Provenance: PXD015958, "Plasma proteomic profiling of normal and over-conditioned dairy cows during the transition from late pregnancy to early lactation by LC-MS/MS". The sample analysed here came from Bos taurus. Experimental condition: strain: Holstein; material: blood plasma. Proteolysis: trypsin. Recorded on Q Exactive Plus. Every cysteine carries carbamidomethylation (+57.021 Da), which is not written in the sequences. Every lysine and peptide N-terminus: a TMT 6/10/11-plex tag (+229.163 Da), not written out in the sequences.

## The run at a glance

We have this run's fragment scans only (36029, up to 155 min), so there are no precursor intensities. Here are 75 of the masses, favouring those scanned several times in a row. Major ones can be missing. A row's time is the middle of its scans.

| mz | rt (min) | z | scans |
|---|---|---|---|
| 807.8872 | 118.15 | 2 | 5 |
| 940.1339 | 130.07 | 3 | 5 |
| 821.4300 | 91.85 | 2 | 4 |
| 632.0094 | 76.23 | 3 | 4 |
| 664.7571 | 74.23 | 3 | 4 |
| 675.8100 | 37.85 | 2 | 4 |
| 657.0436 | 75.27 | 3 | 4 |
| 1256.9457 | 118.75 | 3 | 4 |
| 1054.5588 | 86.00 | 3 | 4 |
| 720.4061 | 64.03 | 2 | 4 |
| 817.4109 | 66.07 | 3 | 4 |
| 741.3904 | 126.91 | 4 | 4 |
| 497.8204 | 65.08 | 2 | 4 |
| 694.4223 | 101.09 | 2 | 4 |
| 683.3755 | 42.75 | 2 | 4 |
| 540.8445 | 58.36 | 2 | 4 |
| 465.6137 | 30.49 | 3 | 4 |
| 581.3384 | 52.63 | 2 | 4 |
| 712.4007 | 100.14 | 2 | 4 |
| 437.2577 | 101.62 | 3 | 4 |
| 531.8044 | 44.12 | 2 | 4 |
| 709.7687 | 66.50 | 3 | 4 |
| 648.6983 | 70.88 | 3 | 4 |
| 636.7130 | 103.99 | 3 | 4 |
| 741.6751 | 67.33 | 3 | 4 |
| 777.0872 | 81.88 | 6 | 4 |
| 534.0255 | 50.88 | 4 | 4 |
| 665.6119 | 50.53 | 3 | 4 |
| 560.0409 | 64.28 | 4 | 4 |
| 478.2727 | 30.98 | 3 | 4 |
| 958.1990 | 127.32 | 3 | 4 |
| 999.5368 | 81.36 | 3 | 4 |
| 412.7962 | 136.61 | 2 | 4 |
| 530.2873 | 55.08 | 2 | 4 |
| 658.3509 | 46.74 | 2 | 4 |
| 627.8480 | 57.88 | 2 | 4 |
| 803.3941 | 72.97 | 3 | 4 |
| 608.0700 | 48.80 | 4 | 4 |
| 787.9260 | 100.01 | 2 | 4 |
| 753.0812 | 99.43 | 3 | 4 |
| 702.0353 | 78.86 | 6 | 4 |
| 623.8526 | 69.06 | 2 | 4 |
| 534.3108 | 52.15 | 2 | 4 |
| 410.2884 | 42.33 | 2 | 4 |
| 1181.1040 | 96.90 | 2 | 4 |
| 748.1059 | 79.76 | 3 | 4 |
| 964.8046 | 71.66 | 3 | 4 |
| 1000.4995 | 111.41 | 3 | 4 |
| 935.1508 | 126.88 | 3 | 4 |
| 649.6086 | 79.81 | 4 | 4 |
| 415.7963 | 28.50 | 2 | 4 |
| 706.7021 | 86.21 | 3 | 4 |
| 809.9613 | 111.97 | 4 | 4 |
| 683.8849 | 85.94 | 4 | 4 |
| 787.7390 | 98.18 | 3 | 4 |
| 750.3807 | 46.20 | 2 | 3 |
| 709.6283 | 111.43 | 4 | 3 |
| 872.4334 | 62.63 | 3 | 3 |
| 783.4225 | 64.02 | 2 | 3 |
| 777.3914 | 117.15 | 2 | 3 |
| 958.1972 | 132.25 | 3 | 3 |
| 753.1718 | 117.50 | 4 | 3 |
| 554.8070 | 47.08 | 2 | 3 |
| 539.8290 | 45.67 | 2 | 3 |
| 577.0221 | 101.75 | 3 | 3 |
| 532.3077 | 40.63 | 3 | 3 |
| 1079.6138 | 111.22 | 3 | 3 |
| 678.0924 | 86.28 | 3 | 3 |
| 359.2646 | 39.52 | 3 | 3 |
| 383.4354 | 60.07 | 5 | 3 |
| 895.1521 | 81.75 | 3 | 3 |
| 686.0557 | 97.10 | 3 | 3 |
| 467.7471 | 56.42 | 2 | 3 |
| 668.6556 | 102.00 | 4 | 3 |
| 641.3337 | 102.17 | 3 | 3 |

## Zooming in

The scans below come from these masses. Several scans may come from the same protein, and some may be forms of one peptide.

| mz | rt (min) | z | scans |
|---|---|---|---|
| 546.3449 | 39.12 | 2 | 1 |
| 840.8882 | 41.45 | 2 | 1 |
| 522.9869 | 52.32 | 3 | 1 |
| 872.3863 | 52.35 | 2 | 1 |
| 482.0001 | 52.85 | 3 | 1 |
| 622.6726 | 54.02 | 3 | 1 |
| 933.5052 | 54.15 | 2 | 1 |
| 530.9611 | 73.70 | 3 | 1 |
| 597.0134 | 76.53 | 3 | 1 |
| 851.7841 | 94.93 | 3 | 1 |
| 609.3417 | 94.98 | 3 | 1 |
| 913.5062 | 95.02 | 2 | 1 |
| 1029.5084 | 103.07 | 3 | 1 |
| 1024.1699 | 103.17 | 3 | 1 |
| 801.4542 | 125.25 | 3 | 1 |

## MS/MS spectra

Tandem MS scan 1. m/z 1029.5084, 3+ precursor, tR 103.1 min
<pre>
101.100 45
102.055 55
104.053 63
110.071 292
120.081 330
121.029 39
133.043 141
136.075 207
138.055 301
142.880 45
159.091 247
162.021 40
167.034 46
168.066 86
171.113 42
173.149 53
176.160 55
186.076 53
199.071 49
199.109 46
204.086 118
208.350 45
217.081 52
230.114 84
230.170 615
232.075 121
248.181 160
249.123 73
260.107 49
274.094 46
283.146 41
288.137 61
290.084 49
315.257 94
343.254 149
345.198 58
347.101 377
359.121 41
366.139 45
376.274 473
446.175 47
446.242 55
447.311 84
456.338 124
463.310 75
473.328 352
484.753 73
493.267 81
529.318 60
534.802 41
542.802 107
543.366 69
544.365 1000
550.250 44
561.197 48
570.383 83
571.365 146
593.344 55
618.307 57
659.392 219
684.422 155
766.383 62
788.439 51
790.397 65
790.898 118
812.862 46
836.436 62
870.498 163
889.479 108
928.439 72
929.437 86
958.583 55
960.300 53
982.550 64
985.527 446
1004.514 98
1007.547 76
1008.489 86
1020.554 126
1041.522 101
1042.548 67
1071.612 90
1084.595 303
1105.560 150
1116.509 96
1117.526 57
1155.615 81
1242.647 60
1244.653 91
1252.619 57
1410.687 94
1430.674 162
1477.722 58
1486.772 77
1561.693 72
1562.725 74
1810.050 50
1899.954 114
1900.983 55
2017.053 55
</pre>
What each peak is: immonium E at 102.055; immonium M at 104.053; immonium F at 120.081; immonium C(cam) at 133.043; immonium W at 159.091; internal-TD-H2O at 199.071; internal-TD at 217.081; tag ion at 230.170; internal-CA at 232.075; internal-TF at 249.123; internal-VC at 260.107; a1+ at 315.257; b1+ at 343.254; internal-CAD at 347.101; y1+ at 376.274; y2+ at 447.311; b2+ at 456.338; y3+ at 544.365; b3+ at 570.383; y9-NH3++ at 618.307; y4+ at 659.392; b4+ at 684.422; y5+ at 788.439; b5+ at 870.498; y6+ at 889.479; b6+ at 985.527; y7+ at 1004.514; b7+ at 1084.595; y8+ at 1105.560; y9+ at 1252.619; y11+ at 1410.687; b10+ at 1430.674
Ranking:
  LLNNWDVCADM(+15.99)VGTFTDTEDPAK 90%

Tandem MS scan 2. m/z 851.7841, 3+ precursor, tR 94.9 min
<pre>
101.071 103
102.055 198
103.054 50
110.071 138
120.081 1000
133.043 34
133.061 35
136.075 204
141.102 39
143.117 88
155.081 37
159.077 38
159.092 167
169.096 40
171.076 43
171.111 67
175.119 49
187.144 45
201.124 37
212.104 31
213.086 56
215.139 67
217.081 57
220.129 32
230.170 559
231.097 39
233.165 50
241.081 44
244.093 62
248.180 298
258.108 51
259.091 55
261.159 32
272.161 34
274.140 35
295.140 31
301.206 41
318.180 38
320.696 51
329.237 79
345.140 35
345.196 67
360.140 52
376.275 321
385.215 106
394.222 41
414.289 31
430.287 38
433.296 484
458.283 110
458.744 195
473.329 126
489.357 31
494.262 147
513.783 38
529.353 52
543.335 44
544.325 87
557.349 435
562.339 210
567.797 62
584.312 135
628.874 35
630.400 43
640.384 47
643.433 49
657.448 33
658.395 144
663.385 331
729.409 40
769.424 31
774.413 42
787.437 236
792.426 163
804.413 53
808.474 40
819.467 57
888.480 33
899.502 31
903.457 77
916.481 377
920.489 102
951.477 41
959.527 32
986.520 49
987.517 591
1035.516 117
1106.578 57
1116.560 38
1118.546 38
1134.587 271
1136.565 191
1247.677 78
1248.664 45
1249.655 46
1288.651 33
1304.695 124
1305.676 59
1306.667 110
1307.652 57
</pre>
What each peak is: immonium Q at 101.071; immonium E at 102.055; immonium F at 120.081; internal-LG-CO at 143.117; internal-LG at 171.111; internal-IT-CO at 187.144; internal-VT at 201.124; internal-TE-H2O at 213.086; internal-IT at 215.139; internal-TD at 217.081; tag ion at 230.170; internal-TE at 231.097; internal-FL-CO at 233.165; internal-EE-H2O at 241.081; internal-DQ at 244.093; internal-QE at 258.108; internal-EE at 259.091; internal-FL at 261.159; internal-GIT at 272.161; internal-FLG at 318.180; internal-TDQ at 345.140; b1+ at 345.196; internal-TEE at 360.140; y1+ at 376.275; a2+ at 430.287; y2+ at 433.296; b2+ at 458.283; a3+ at 529.353; y3-H2O+ at 544.325; b3+ at 557.349; y3+ at 562.339; a4+ at 630.400; b4-H2O+ at 640.384; b4+ at 658.395; y4+ at 663.385; b5-H2O+ at 769.424; y5-H2O+ at 774.413; b5+ at 787.437; y5+ at 792.426; a6+ at 888.480; y6-NH3+ at 903.457; b6+ at 916.481; y6+ at 920.489; a7+ at 959.527; b7+ at 987.517; y7+ at 1035.516; y8-H2O+ at 1118.546; b8+ at 1134.587; y8+ at 1136.565; b9+ at 1247.677; y9+ at 1249.655; y10-H2O+ at 1288.651; b10+ at 1304.695; y10+ at 1306.667
Ranking:
  DLVTEEAFLGITDQETEGK 99%

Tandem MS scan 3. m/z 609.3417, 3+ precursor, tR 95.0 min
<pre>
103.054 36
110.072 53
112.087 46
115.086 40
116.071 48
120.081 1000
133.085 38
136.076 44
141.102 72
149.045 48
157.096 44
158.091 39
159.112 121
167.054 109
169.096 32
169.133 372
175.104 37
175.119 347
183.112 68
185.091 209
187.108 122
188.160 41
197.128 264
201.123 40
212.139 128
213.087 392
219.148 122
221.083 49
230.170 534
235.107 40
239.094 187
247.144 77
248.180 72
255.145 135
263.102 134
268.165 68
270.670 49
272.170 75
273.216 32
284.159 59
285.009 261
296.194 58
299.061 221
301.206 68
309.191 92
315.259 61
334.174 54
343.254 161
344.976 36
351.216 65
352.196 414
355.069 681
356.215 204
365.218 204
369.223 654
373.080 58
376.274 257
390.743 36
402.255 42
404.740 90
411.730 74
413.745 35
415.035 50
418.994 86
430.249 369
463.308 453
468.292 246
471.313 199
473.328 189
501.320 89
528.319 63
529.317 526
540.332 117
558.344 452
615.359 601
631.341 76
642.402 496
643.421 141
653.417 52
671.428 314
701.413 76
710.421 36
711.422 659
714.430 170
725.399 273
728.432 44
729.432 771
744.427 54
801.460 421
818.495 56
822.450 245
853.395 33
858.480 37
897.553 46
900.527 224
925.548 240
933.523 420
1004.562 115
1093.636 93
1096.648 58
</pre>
What each peak is: immonium F at 120.081; tag ion at 230.170; a1+ at 315.259; b1+ at 343.254; y1+ at 376.274; y5++ at 411.730; y2+ at 463.308; b2+ at 471.313; b3-H2O+ at 540.332; b3+ at 558.344; b4-H2O+ at 653.417; b4+ at 671.428; y4+ at 725.399; b5+ at 818.495; y5+ at 822.450; b6+ at 933.523; b7+ at 1004.562
Ranking:
  LQSLFDAPDFSK 99%
Probable second peptide in the scan: AEVLSPVVSVFVPPR/3 at m/z 609.03, with y1+ at 175.119; y2+ at 272.170; y3+ at 369.223; b2+ at 430.249; y4+ at 468.292; b3+ at 529.317; y5+ at 615.359; b4+ at 642.402; y6+ at 714.430; b5+ at 729.432; y7+ at 801.460; y8+ at 900.527; b7+ at 925.548; y10+ at 1096.648

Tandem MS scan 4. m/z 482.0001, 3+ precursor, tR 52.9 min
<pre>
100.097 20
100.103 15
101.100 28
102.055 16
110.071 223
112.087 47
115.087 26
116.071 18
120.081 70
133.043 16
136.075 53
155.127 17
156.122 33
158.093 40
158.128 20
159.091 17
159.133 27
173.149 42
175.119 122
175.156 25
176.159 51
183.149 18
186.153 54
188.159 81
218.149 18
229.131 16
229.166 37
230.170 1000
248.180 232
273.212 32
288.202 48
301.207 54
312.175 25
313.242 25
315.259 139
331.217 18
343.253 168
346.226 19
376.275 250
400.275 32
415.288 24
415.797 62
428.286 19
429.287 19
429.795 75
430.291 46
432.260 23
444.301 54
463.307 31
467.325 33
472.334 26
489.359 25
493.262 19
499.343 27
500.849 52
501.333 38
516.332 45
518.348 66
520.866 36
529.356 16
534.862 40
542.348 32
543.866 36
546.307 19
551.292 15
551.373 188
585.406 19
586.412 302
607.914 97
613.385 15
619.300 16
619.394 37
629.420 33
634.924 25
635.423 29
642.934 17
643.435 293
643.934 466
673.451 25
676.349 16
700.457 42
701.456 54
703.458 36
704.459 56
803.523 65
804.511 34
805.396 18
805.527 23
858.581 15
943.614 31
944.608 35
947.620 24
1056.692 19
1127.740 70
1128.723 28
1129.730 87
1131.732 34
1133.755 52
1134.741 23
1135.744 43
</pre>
What each peak is: tag ion at 230.170; a1+ at 315.259; b1+ at 343.253; y1+ at 376.275; b4++ at 429.795; b2+ at 444.301; y4++ at 472.334; y2+ at 489.359; y5++ at 500.849; internal-TGK at 516.332; b6++ at 534.862; y6++ at 551.373; y3+ at 586.412; internal-TGKP at 613.385; b4+ at 858.581
Ranking:
  ITGKPIK 99%

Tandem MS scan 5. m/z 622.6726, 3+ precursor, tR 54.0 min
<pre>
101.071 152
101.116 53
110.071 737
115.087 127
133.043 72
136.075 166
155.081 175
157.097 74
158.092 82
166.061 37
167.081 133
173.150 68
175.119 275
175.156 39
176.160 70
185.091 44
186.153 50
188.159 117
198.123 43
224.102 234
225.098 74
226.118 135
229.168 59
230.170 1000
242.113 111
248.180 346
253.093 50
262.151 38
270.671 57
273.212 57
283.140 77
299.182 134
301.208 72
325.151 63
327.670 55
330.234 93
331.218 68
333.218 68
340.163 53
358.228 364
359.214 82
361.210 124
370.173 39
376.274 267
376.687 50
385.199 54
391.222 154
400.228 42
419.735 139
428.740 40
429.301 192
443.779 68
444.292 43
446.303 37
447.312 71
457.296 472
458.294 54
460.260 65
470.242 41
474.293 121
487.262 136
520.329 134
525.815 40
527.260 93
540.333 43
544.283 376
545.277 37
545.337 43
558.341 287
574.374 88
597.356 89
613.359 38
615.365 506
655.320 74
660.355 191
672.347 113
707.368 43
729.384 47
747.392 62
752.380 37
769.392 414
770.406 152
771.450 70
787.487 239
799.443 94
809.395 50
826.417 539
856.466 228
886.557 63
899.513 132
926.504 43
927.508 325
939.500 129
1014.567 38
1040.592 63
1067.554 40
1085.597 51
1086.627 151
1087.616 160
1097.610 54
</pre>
What each peak is: immonium Q at 101.071; internal-GP at 155.081; internal-GV at 157.097; y1-NH3+ at 158.092; internal-PS-H2O at 167.081; y1+ at 175.119; internal-PS at 185.091; internal-PQ-CO at 198.123; internal-GPS-H2O at 224.102; internal-PQ at 226.118; tag ion at 230.170; internal-GPS at 242.113; a1+ at 273.212; internal-GPQ at 283.140; b1+ at 301.208; y7-H2O++ at 327.670; a2+ at 330.234; internal-GPQG at 340.163; b2+ at 358.228; internal-QGPS at 370.173; y8-NH3++ at 376.687; y8++ at 385.199; a3+ at 429.301; b3+ at 457.296; y5+ at 487.262; y6-NH3+ at 527.260; b4-H2O+ at 540.333; y6+ at 544.283; b4+ at 558.341; b5-H2O+ at 597.356; b5+ at 615.365; y7-NH3+ at 655.320; y7+ at 672.347; y8+ at 769.392; a7+ at 771.450; b7+ at 799.443; y9-NH3+ at 809.395; y9+ at 826.417; b8+ at 856.466; a9+ at 899.513; b9+ at 927.508; y10+ at 939.500; b10+ at 1040.592; y12+ at 1067.554; b11+ at 1097.610
Ranking:
  AGVTGPSGAIGPQGPSGAR 99%

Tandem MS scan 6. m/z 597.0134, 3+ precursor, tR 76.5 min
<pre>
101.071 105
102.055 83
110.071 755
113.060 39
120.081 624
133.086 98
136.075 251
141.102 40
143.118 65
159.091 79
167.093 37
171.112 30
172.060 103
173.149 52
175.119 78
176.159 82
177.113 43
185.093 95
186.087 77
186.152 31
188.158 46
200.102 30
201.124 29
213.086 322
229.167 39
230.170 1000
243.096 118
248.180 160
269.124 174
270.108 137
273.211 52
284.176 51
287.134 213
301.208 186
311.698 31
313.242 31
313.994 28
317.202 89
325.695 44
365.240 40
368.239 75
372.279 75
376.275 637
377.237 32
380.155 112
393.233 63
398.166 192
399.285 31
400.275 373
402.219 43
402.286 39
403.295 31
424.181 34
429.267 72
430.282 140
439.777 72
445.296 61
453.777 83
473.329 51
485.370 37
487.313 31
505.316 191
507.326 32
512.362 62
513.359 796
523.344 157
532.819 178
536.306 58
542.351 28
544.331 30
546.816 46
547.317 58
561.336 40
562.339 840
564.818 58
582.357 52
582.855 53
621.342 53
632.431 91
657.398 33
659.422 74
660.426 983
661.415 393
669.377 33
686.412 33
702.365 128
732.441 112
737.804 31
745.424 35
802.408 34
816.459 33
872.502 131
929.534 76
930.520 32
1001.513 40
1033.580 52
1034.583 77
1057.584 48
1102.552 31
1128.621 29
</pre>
What each peak is: immonium Q at 101.071; immonium E at 102.055; immonium F at 120.081; internal-AV-CO at 143.118; internal-AV at 171.112; internal-PD-CO at 185.093; internal-GQ at 186.087; internal-QA at 200.102; internal-PD at 213.086; tag ion at 230.170; internal-PDG at 270.108; a1+ at 273.211; b1+ at 301.208; a2+ at 372.279; y1+ at 376.275; internal-PDGQ at 398.166; b2+ at 400.275; a3+ at 485.370; y2+ at 505.316; b3+ at 513.359; y3-H2O+ at 544.331; y3+ at 562.339; a4+ at 632.431; b4+ at 660.426; y5+ at 732.441; b6+ at 872.502; b7+ at 929.534; b8+ at 1057.584; b9+ at 1128.621
Ranking:
  AVLFPDGQAVGEK 99%

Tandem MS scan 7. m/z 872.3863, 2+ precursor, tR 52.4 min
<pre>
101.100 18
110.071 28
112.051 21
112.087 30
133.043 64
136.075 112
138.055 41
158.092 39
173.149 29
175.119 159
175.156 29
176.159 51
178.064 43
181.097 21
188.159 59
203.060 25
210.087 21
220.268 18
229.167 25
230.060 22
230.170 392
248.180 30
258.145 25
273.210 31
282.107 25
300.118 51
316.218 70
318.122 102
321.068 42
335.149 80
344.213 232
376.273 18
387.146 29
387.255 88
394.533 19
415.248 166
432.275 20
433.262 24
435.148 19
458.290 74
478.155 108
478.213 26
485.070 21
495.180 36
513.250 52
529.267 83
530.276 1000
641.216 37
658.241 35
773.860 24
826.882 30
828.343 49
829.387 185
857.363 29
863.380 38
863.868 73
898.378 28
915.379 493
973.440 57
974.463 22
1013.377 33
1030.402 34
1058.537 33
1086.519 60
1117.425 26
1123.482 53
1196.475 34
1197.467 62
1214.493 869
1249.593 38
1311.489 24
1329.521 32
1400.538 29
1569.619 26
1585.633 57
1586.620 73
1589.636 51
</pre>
What each peak is: immonium R-NH3 at 112.087; immonium C(cam) at 133.043; immonium Y at 136.075; y1-NH3+ at 158.092; y1+ at 175.119; tag ion at 230.170; internal-SGL at 258.145; internal-DPS-H2O at 282.107; internal-DPS at 300.118; a1+ at 316.218; y2-NH3+ at 318.122; internal-CC at 321.068; y2+ at 335.149; b1+ at 344.213; a2+ at 387.255; b2+ at 415.248; y3-NH3+ at 478.155; y3+ at 495.180; b3-NH3+ at 513.250; b3+ at 530.276; y4-NH3+ at 641.216; y4+ at 658.241; y6+ at 828.343; b6+ at 829.387; parent-H2O++ at 863.380; parent-NH3++ at 863.868; y7+ at 915.379; b8+ at 973.440; y8-NH3+ at 1013.377; y8+ at 1030.402; b9+ at 1086.519; y9+ at 1117.425; y10-H2O+ at 1196.475; y10-NH3+ at 1197.467; y10+ at 1214.493; b10+ at 1249.593; y11+ at 1329.521; y12+ at 1400.538
Ranking:
  NADPSDSGLYCCR 99%

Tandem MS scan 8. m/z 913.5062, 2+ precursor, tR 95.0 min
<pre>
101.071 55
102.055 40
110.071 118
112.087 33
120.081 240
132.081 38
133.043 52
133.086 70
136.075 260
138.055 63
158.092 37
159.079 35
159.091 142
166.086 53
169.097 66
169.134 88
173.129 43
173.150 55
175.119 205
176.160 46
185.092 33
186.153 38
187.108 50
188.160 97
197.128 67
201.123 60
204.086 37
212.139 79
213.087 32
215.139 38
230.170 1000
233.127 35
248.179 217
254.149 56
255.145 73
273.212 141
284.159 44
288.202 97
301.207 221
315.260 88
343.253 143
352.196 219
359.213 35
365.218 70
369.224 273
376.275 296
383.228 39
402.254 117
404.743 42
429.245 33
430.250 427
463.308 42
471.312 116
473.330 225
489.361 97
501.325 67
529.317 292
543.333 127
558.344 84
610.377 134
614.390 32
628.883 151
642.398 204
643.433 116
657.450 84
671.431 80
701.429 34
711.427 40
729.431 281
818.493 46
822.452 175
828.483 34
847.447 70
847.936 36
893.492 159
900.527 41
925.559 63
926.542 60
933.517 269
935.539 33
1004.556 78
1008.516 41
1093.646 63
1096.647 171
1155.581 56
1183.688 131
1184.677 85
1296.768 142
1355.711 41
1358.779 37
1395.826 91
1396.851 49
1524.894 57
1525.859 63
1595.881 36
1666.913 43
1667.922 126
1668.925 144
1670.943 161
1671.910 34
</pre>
Same neutral mass as scan 3, at another charge and at about the same time. Shared peaks include that scan's b3+, b4+, b5+, b6+, b7+, y1+, y2+ and y5+.
What each peak is: immonium Q at 101.071; immonium F at 120.081; tag ion at 230.170; a1+ at 315.260; b1+ at 343.253; y1+ at 376.275; y2+ at 463.308; b2+ at 471.312; b3+ at 558.344; y3+ at 610.377; a4+ at 643.433; b4+ at 671.431; b5+ at 818.493; y5+ at 822.452; y6+ at 893.492; b6+ at 933.517; b7+ at 1004.556; y7+ at 1008.516; y8+ at 1155.581; y10+ at 1355.711
Ranking:
  LQSLFDAPDFSK 99%
Probable second peptide in the scan: AEVLSPVVSVFVPPR/2 at m/z 913.04, with y1+ at 175.119; y3+ at 369.224; b2+ at 430.250; b3+ at 529.317; b4+ at 642.398; b5+ at 729.431; y8+ at 900.527; b7+ at 925.559; y10+ at 1096.647; y11+ at 1183.688; y12+ at 1296.768; y13+ at 1395.826

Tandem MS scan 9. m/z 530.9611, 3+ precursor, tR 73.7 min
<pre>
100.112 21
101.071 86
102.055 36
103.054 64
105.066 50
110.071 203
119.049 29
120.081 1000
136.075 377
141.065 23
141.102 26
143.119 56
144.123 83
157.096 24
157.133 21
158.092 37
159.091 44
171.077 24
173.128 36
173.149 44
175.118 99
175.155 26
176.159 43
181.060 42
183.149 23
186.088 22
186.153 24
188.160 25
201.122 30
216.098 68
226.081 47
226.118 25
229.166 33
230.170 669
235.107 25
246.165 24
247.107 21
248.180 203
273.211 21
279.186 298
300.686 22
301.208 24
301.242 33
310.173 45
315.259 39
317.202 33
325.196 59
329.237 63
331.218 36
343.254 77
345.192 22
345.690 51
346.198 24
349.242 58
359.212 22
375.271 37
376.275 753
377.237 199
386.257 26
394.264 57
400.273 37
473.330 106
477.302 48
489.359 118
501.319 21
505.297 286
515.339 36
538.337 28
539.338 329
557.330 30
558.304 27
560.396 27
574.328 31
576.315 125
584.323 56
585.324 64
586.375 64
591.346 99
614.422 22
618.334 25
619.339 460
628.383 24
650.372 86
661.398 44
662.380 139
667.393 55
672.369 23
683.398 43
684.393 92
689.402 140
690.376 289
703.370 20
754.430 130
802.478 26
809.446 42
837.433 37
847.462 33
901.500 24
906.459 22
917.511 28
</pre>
What each peak is: immonium Q at 101.071; immonium F at 120.081; immonium Y at 136.075; internal-NA-CO at 158.092; internal-NA at 186.088; internal-SQ at 216.098; tag ion at 230.170; internal-FS at 235.107; a1+ at 349.242; y1+ at 376.275; b1+ at 377.237; a2+ at 477.302; b2+ at 505.297; y2+ at 539.338; a3+ at 591.346; b3+ at 619.339; y3-NH3+ at 650.372; a4+ at 662.380; y3+ at 667.393; b4-H2O+ at 672.369; b4+ at 690.376; y4+ at 754.430; y5+ at 901.500; b6-H2O+ at 906.459
Ranking:
  FQNAFSQYK 99%

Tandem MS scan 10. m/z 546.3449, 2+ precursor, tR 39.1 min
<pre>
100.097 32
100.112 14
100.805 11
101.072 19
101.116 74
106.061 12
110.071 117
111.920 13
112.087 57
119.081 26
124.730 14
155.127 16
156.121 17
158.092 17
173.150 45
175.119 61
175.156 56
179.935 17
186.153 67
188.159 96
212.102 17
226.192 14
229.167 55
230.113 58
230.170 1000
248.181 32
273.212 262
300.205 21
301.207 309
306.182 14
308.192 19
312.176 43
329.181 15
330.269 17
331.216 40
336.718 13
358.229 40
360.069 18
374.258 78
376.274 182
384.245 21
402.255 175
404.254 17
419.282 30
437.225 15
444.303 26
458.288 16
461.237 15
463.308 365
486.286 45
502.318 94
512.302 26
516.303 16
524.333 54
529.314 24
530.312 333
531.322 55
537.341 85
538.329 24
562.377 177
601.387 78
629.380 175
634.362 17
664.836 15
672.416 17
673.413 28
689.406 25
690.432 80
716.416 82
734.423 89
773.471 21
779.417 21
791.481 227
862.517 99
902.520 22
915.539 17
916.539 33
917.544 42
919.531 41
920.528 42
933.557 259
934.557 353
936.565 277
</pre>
What each peak is: tag ion at 230.170; b1+ at 331.216; y5-H2O++ at 336.718; a2+ at 374.258; b2-H2O+ at 384.245; b2+ at 402.255; y2+ at 463.308; a4+ at 502.318; b4-H2O+ at 512.302; b4+ at 530.312; parent-H2O++ at 537.341; y3+ at 562.377; a5+ at 601.387; b5+ at 629.380; y5-H2O+ at 672.416; y5-NH3+ at 673.413; y5+ at 690.432
Ranking:
  TAGAVKS 75%

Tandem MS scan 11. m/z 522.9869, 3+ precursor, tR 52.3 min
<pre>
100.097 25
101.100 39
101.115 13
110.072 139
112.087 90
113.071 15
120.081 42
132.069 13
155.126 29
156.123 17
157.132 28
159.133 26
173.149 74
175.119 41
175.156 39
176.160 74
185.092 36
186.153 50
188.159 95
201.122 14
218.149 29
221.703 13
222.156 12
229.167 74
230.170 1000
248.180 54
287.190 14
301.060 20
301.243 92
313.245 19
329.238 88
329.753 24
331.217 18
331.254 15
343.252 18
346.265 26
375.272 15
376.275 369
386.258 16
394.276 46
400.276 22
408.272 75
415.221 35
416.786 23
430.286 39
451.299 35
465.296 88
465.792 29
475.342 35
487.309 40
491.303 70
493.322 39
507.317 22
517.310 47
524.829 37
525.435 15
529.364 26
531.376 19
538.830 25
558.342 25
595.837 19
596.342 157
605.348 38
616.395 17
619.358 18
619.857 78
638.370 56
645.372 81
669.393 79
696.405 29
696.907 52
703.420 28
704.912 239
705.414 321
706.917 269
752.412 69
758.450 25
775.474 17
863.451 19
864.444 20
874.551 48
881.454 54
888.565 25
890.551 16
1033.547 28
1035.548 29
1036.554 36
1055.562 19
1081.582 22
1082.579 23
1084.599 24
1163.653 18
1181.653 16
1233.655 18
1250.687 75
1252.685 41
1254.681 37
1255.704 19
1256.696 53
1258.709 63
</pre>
What each peak is: immonium F at 120.081; tag ion at 230.170; a1+ at 301.243; b1+ at 329.238; y1+ at 376.275; b3++ at 408.272; b4++ at 465.296; y2+ at 491.303; parent-NH3+++ at 517.310; b5++ at 538.830; b6++ at 596.342; y6++ at 619.857; y3+ at 638.370; y4+ at 752.412; y5-H2O+ at 863.451; y5+ at 881.454
Ranking:
  VKENFDK 99%

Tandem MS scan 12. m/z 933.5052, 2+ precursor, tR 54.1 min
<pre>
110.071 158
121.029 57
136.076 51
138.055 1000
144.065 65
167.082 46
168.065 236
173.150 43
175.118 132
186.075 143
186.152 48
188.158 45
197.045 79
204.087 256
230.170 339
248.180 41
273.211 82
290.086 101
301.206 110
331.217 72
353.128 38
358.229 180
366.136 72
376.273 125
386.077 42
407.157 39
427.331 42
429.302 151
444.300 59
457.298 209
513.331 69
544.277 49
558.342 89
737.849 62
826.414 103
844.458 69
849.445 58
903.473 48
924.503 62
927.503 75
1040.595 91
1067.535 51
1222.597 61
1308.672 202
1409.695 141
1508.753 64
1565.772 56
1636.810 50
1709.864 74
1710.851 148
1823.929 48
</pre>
The same neutral mass as scan 5, at another charge and at about the same time. Recurring here: that scan's b2+, b3+, b4+, b9+, b10+, y1+, y6+ and y9+.
What each peak is: y1+ at 175.118; tag ion at 230.170; a1+ at 273.211; b1+ at 301.206; b2+ at 358.229; a3+ at 429.302; b3+ at 457.298; y6+ at 544.277; b4+ at 558.342; y9+ at 826.414; parent-H2O++ at 924.503; b9+ at 927.503; b10+ at 1040.595; y15+ at 1308.672; y16+ at 1409.695; y17+ at 1508.753; y18+ at 1565.772
Ranking:
  AGVTGPSGAIGPQGPSGAR 90%

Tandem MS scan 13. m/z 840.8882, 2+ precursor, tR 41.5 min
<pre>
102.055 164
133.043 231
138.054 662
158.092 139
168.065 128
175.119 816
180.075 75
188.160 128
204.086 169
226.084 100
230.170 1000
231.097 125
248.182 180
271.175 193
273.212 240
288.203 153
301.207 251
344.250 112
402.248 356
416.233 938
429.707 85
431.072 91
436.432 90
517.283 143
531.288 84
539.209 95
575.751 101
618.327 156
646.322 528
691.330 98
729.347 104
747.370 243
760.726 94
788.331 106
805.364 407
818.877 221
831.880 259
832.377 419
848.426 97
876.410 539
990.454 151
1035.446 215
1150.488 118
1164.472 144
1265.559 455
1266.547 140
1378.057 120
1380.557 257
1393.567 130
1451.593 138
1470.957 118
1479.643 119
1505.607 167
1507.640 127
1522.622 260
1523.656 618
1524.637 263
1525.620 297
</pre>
What each peak is: immonium E at 102.055; immonium C(cam) at 133.043; y1-NH3+ at 158.092; y1+ at 175.119; tag ion at 230.170; internal-TE at 231.097; y2-NH3+ at 271.175; a1+ at 273.212; y2+ at 288.203; b1+ at 301.207; y3+ at 402.248; b2+ at 416.233; b3+ at 517.283; y4+ at 531.288; a4+ at 618.327; b4+ at 646.322; y5+ at 691.330; b5-H2O+ at 729.347; b5+ at 747.370; y6-NH3+ at 788.331; y6+ at 805.364; parent-H2O++ at 831.880; parent-NH3++ at 832.377; b6+ at 876.410; b7+ at 990.454; y8+ at 1035.446; b8+ at 1150.488; y9+ at 1164.472; y10+ at 1265.559; y11+ at 1380.557; b10+ at 1393.567
Ranking:
  ADTETENCENIR 99%

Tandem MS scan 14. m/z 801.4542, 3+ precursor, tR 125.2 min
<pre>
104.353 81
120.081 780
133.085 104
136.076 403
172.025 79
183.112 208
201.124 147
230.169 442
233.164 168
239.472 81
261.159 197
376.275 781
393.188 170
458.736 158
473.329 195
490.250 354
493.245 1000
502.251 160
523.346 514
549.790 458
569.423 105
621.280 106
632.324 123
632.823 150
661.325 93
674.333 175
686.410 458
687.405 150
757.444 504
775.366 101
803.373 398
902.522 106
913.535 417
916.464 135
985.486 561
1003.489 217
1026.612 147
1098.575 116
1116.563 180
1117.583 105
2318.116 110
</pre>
What each peak is: immonium F at 120.081; immonium Y at 136.076; internal-IS-H2O at 183.112; internal-IS at 201.124; tag ion at 230.169; internal-IF-CO at 233.164; internal-IF at 261.159; y1+ at 376.275; b2+ at 490.250; y2+ at 523.346; b4+ at 674.333; y3+ at 686.410; y4+ at 757.444; b5+ at 803.373; y6+ at 913.535; b6+ at 916.464; b7-H2O+ at 985.486; b7+ at 1003.489; y7+ at 1026.612; b8-H2O+ at 1098.575; b8+ at 1116.563
Ranking:
  EMPSEISIFLLGVAYFK 99%

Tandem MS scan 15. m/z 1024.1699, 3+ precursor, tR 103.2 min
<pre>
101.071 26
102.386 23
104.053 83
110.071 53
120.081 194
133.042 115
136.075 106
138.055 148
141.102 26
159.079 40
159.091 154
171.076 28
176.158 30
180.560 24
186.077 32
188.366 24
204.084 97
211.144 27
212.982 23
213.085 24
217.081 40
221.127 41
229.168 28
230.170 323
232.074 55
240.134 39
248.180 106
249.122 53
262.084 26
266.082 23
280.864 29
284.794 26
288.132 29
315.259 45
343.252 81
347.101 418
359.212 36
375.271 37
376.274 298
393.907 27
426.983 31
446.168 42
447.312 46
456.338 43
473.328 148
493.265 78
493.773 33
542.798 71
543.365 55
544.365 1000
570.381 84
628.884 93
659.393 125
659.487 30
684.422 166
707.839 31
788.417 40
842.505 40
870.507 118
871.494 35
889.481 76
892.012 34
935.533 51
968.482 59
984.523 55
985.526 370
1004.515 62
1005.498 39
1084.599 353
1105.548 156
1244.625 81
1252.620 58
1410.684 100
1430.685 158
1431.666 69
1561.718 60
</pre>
Relative to scan 1, the neutral mass is about 16.02 Da lighter. The peaks in common include scan 1's y2+, y3+, y4+, y6+, y7+, y8+, y9+ and y11+.
What each peak is: immonium M at 104.053; immonium F at 120.081; immonium C(cam) at 133.042; immonium W at 159.091; internal-DP at 213.085; internal-TD at 217.081; internal-TF-CO at 221.127; tag ion at 230.170; internal-CA at 232.074; internal-TF at 249.122; a1+ at 315.259; b1+ at 343.252; internal-CAD at 347.101; y1+ at 376.274; internal-DVCA at 446.168; y2+ at 447.312; b2+ at 456.338; y3+ at 544.365; b3+ at 570.381; y4+ at 659.393; b4+ at 684.422; a5+ at 842.505; b5+ at 870.507; y6+ at 889.481; b6+ at 985.526; y7+ at 1004.515; b7+ at 1084.599; y8+ at 1105.548; b8+ at 1244.625; y9+ at 1252.620; y11+ at 1410.684; b10+ at 1430.685; b11+ at 1561.718
Ranking:
  LLNNWDVCADMVGTFTDTEDPAK 99%

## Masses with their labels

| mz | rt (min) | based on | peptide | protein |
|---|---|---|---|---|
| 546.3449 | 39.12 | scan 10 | TAGAVKS (uncertain) | CGN1 (or a close relative), if the peptide is right |
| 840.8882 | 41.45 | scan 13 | ADTETENCENIR | MBL |
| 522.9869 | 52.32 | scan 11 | VKENFDK | RBP4 |
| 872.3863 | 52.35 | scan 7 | NADPSDSGLYCCR | Hepatitis A virus cellular receptor 1 (Q2KII3) |
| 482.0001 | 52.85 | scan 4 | ITGKPIK | SERPINF1 |
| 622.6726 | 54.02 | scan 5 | AGVTGPSGAIGPQGPSGAR | CGN1 |
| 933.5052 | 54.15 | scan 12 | AGVTGPSGAIGPQGPSGAR | CGN1 |
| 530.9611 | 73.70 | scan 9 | FQNAFSQYK | CGN1 |
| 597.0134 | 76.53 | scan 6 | AVLFPDGQAVGEK | CGN1 (or a close relative) |
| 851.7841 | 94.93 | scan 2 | DLVTEEAFLGITDQETEGK | MBL |
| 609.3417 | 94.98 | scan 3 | LQSLFDAPDFSK | SERPINF1 |
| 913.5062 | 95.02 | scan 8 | LQSLFDAPDFSK | SERPINF1 |
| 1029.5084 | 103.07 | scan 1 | LLNNWDVCADM(+15.99)VGTFTDTEDPAK | RBP4 |
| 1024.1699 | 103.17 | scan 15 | LLNNWDVCADMVGTFTDTEDPAK | RBP4 |
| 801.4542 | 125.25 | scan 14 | EMPSEISIFLLGVAYFK | SERPINF1 |

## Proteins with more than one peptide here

- Scans 1, 11 and 15: 2 peptides of Retinol-binding protein 4 (RBP4, P18902). These scans cover residues 11-17 and 63-85 of its 183 residues.
- Scans 2 and 13: 2 peptides of Mannose-binding protein C (MBL, O02659). These scans cover residues 20-31 and 177-195 of its 249 residues.
- Scans 3, 4, 8 and 14: 3 peptides of Pigment epithelium-derived factor (SERPINF1, Q95121). These scans cover residues 196-212 and 332-350 of its 416 residues.
- Scans 5, 6, 9 and 12: 3 peptides of Conglutinin (CGN1, P23805). These scans cover residues 174-192, 235-243 and 245-257 of its 371 residues. 1 of the peptides could also come from a close relative. Scan 10 may belong here too.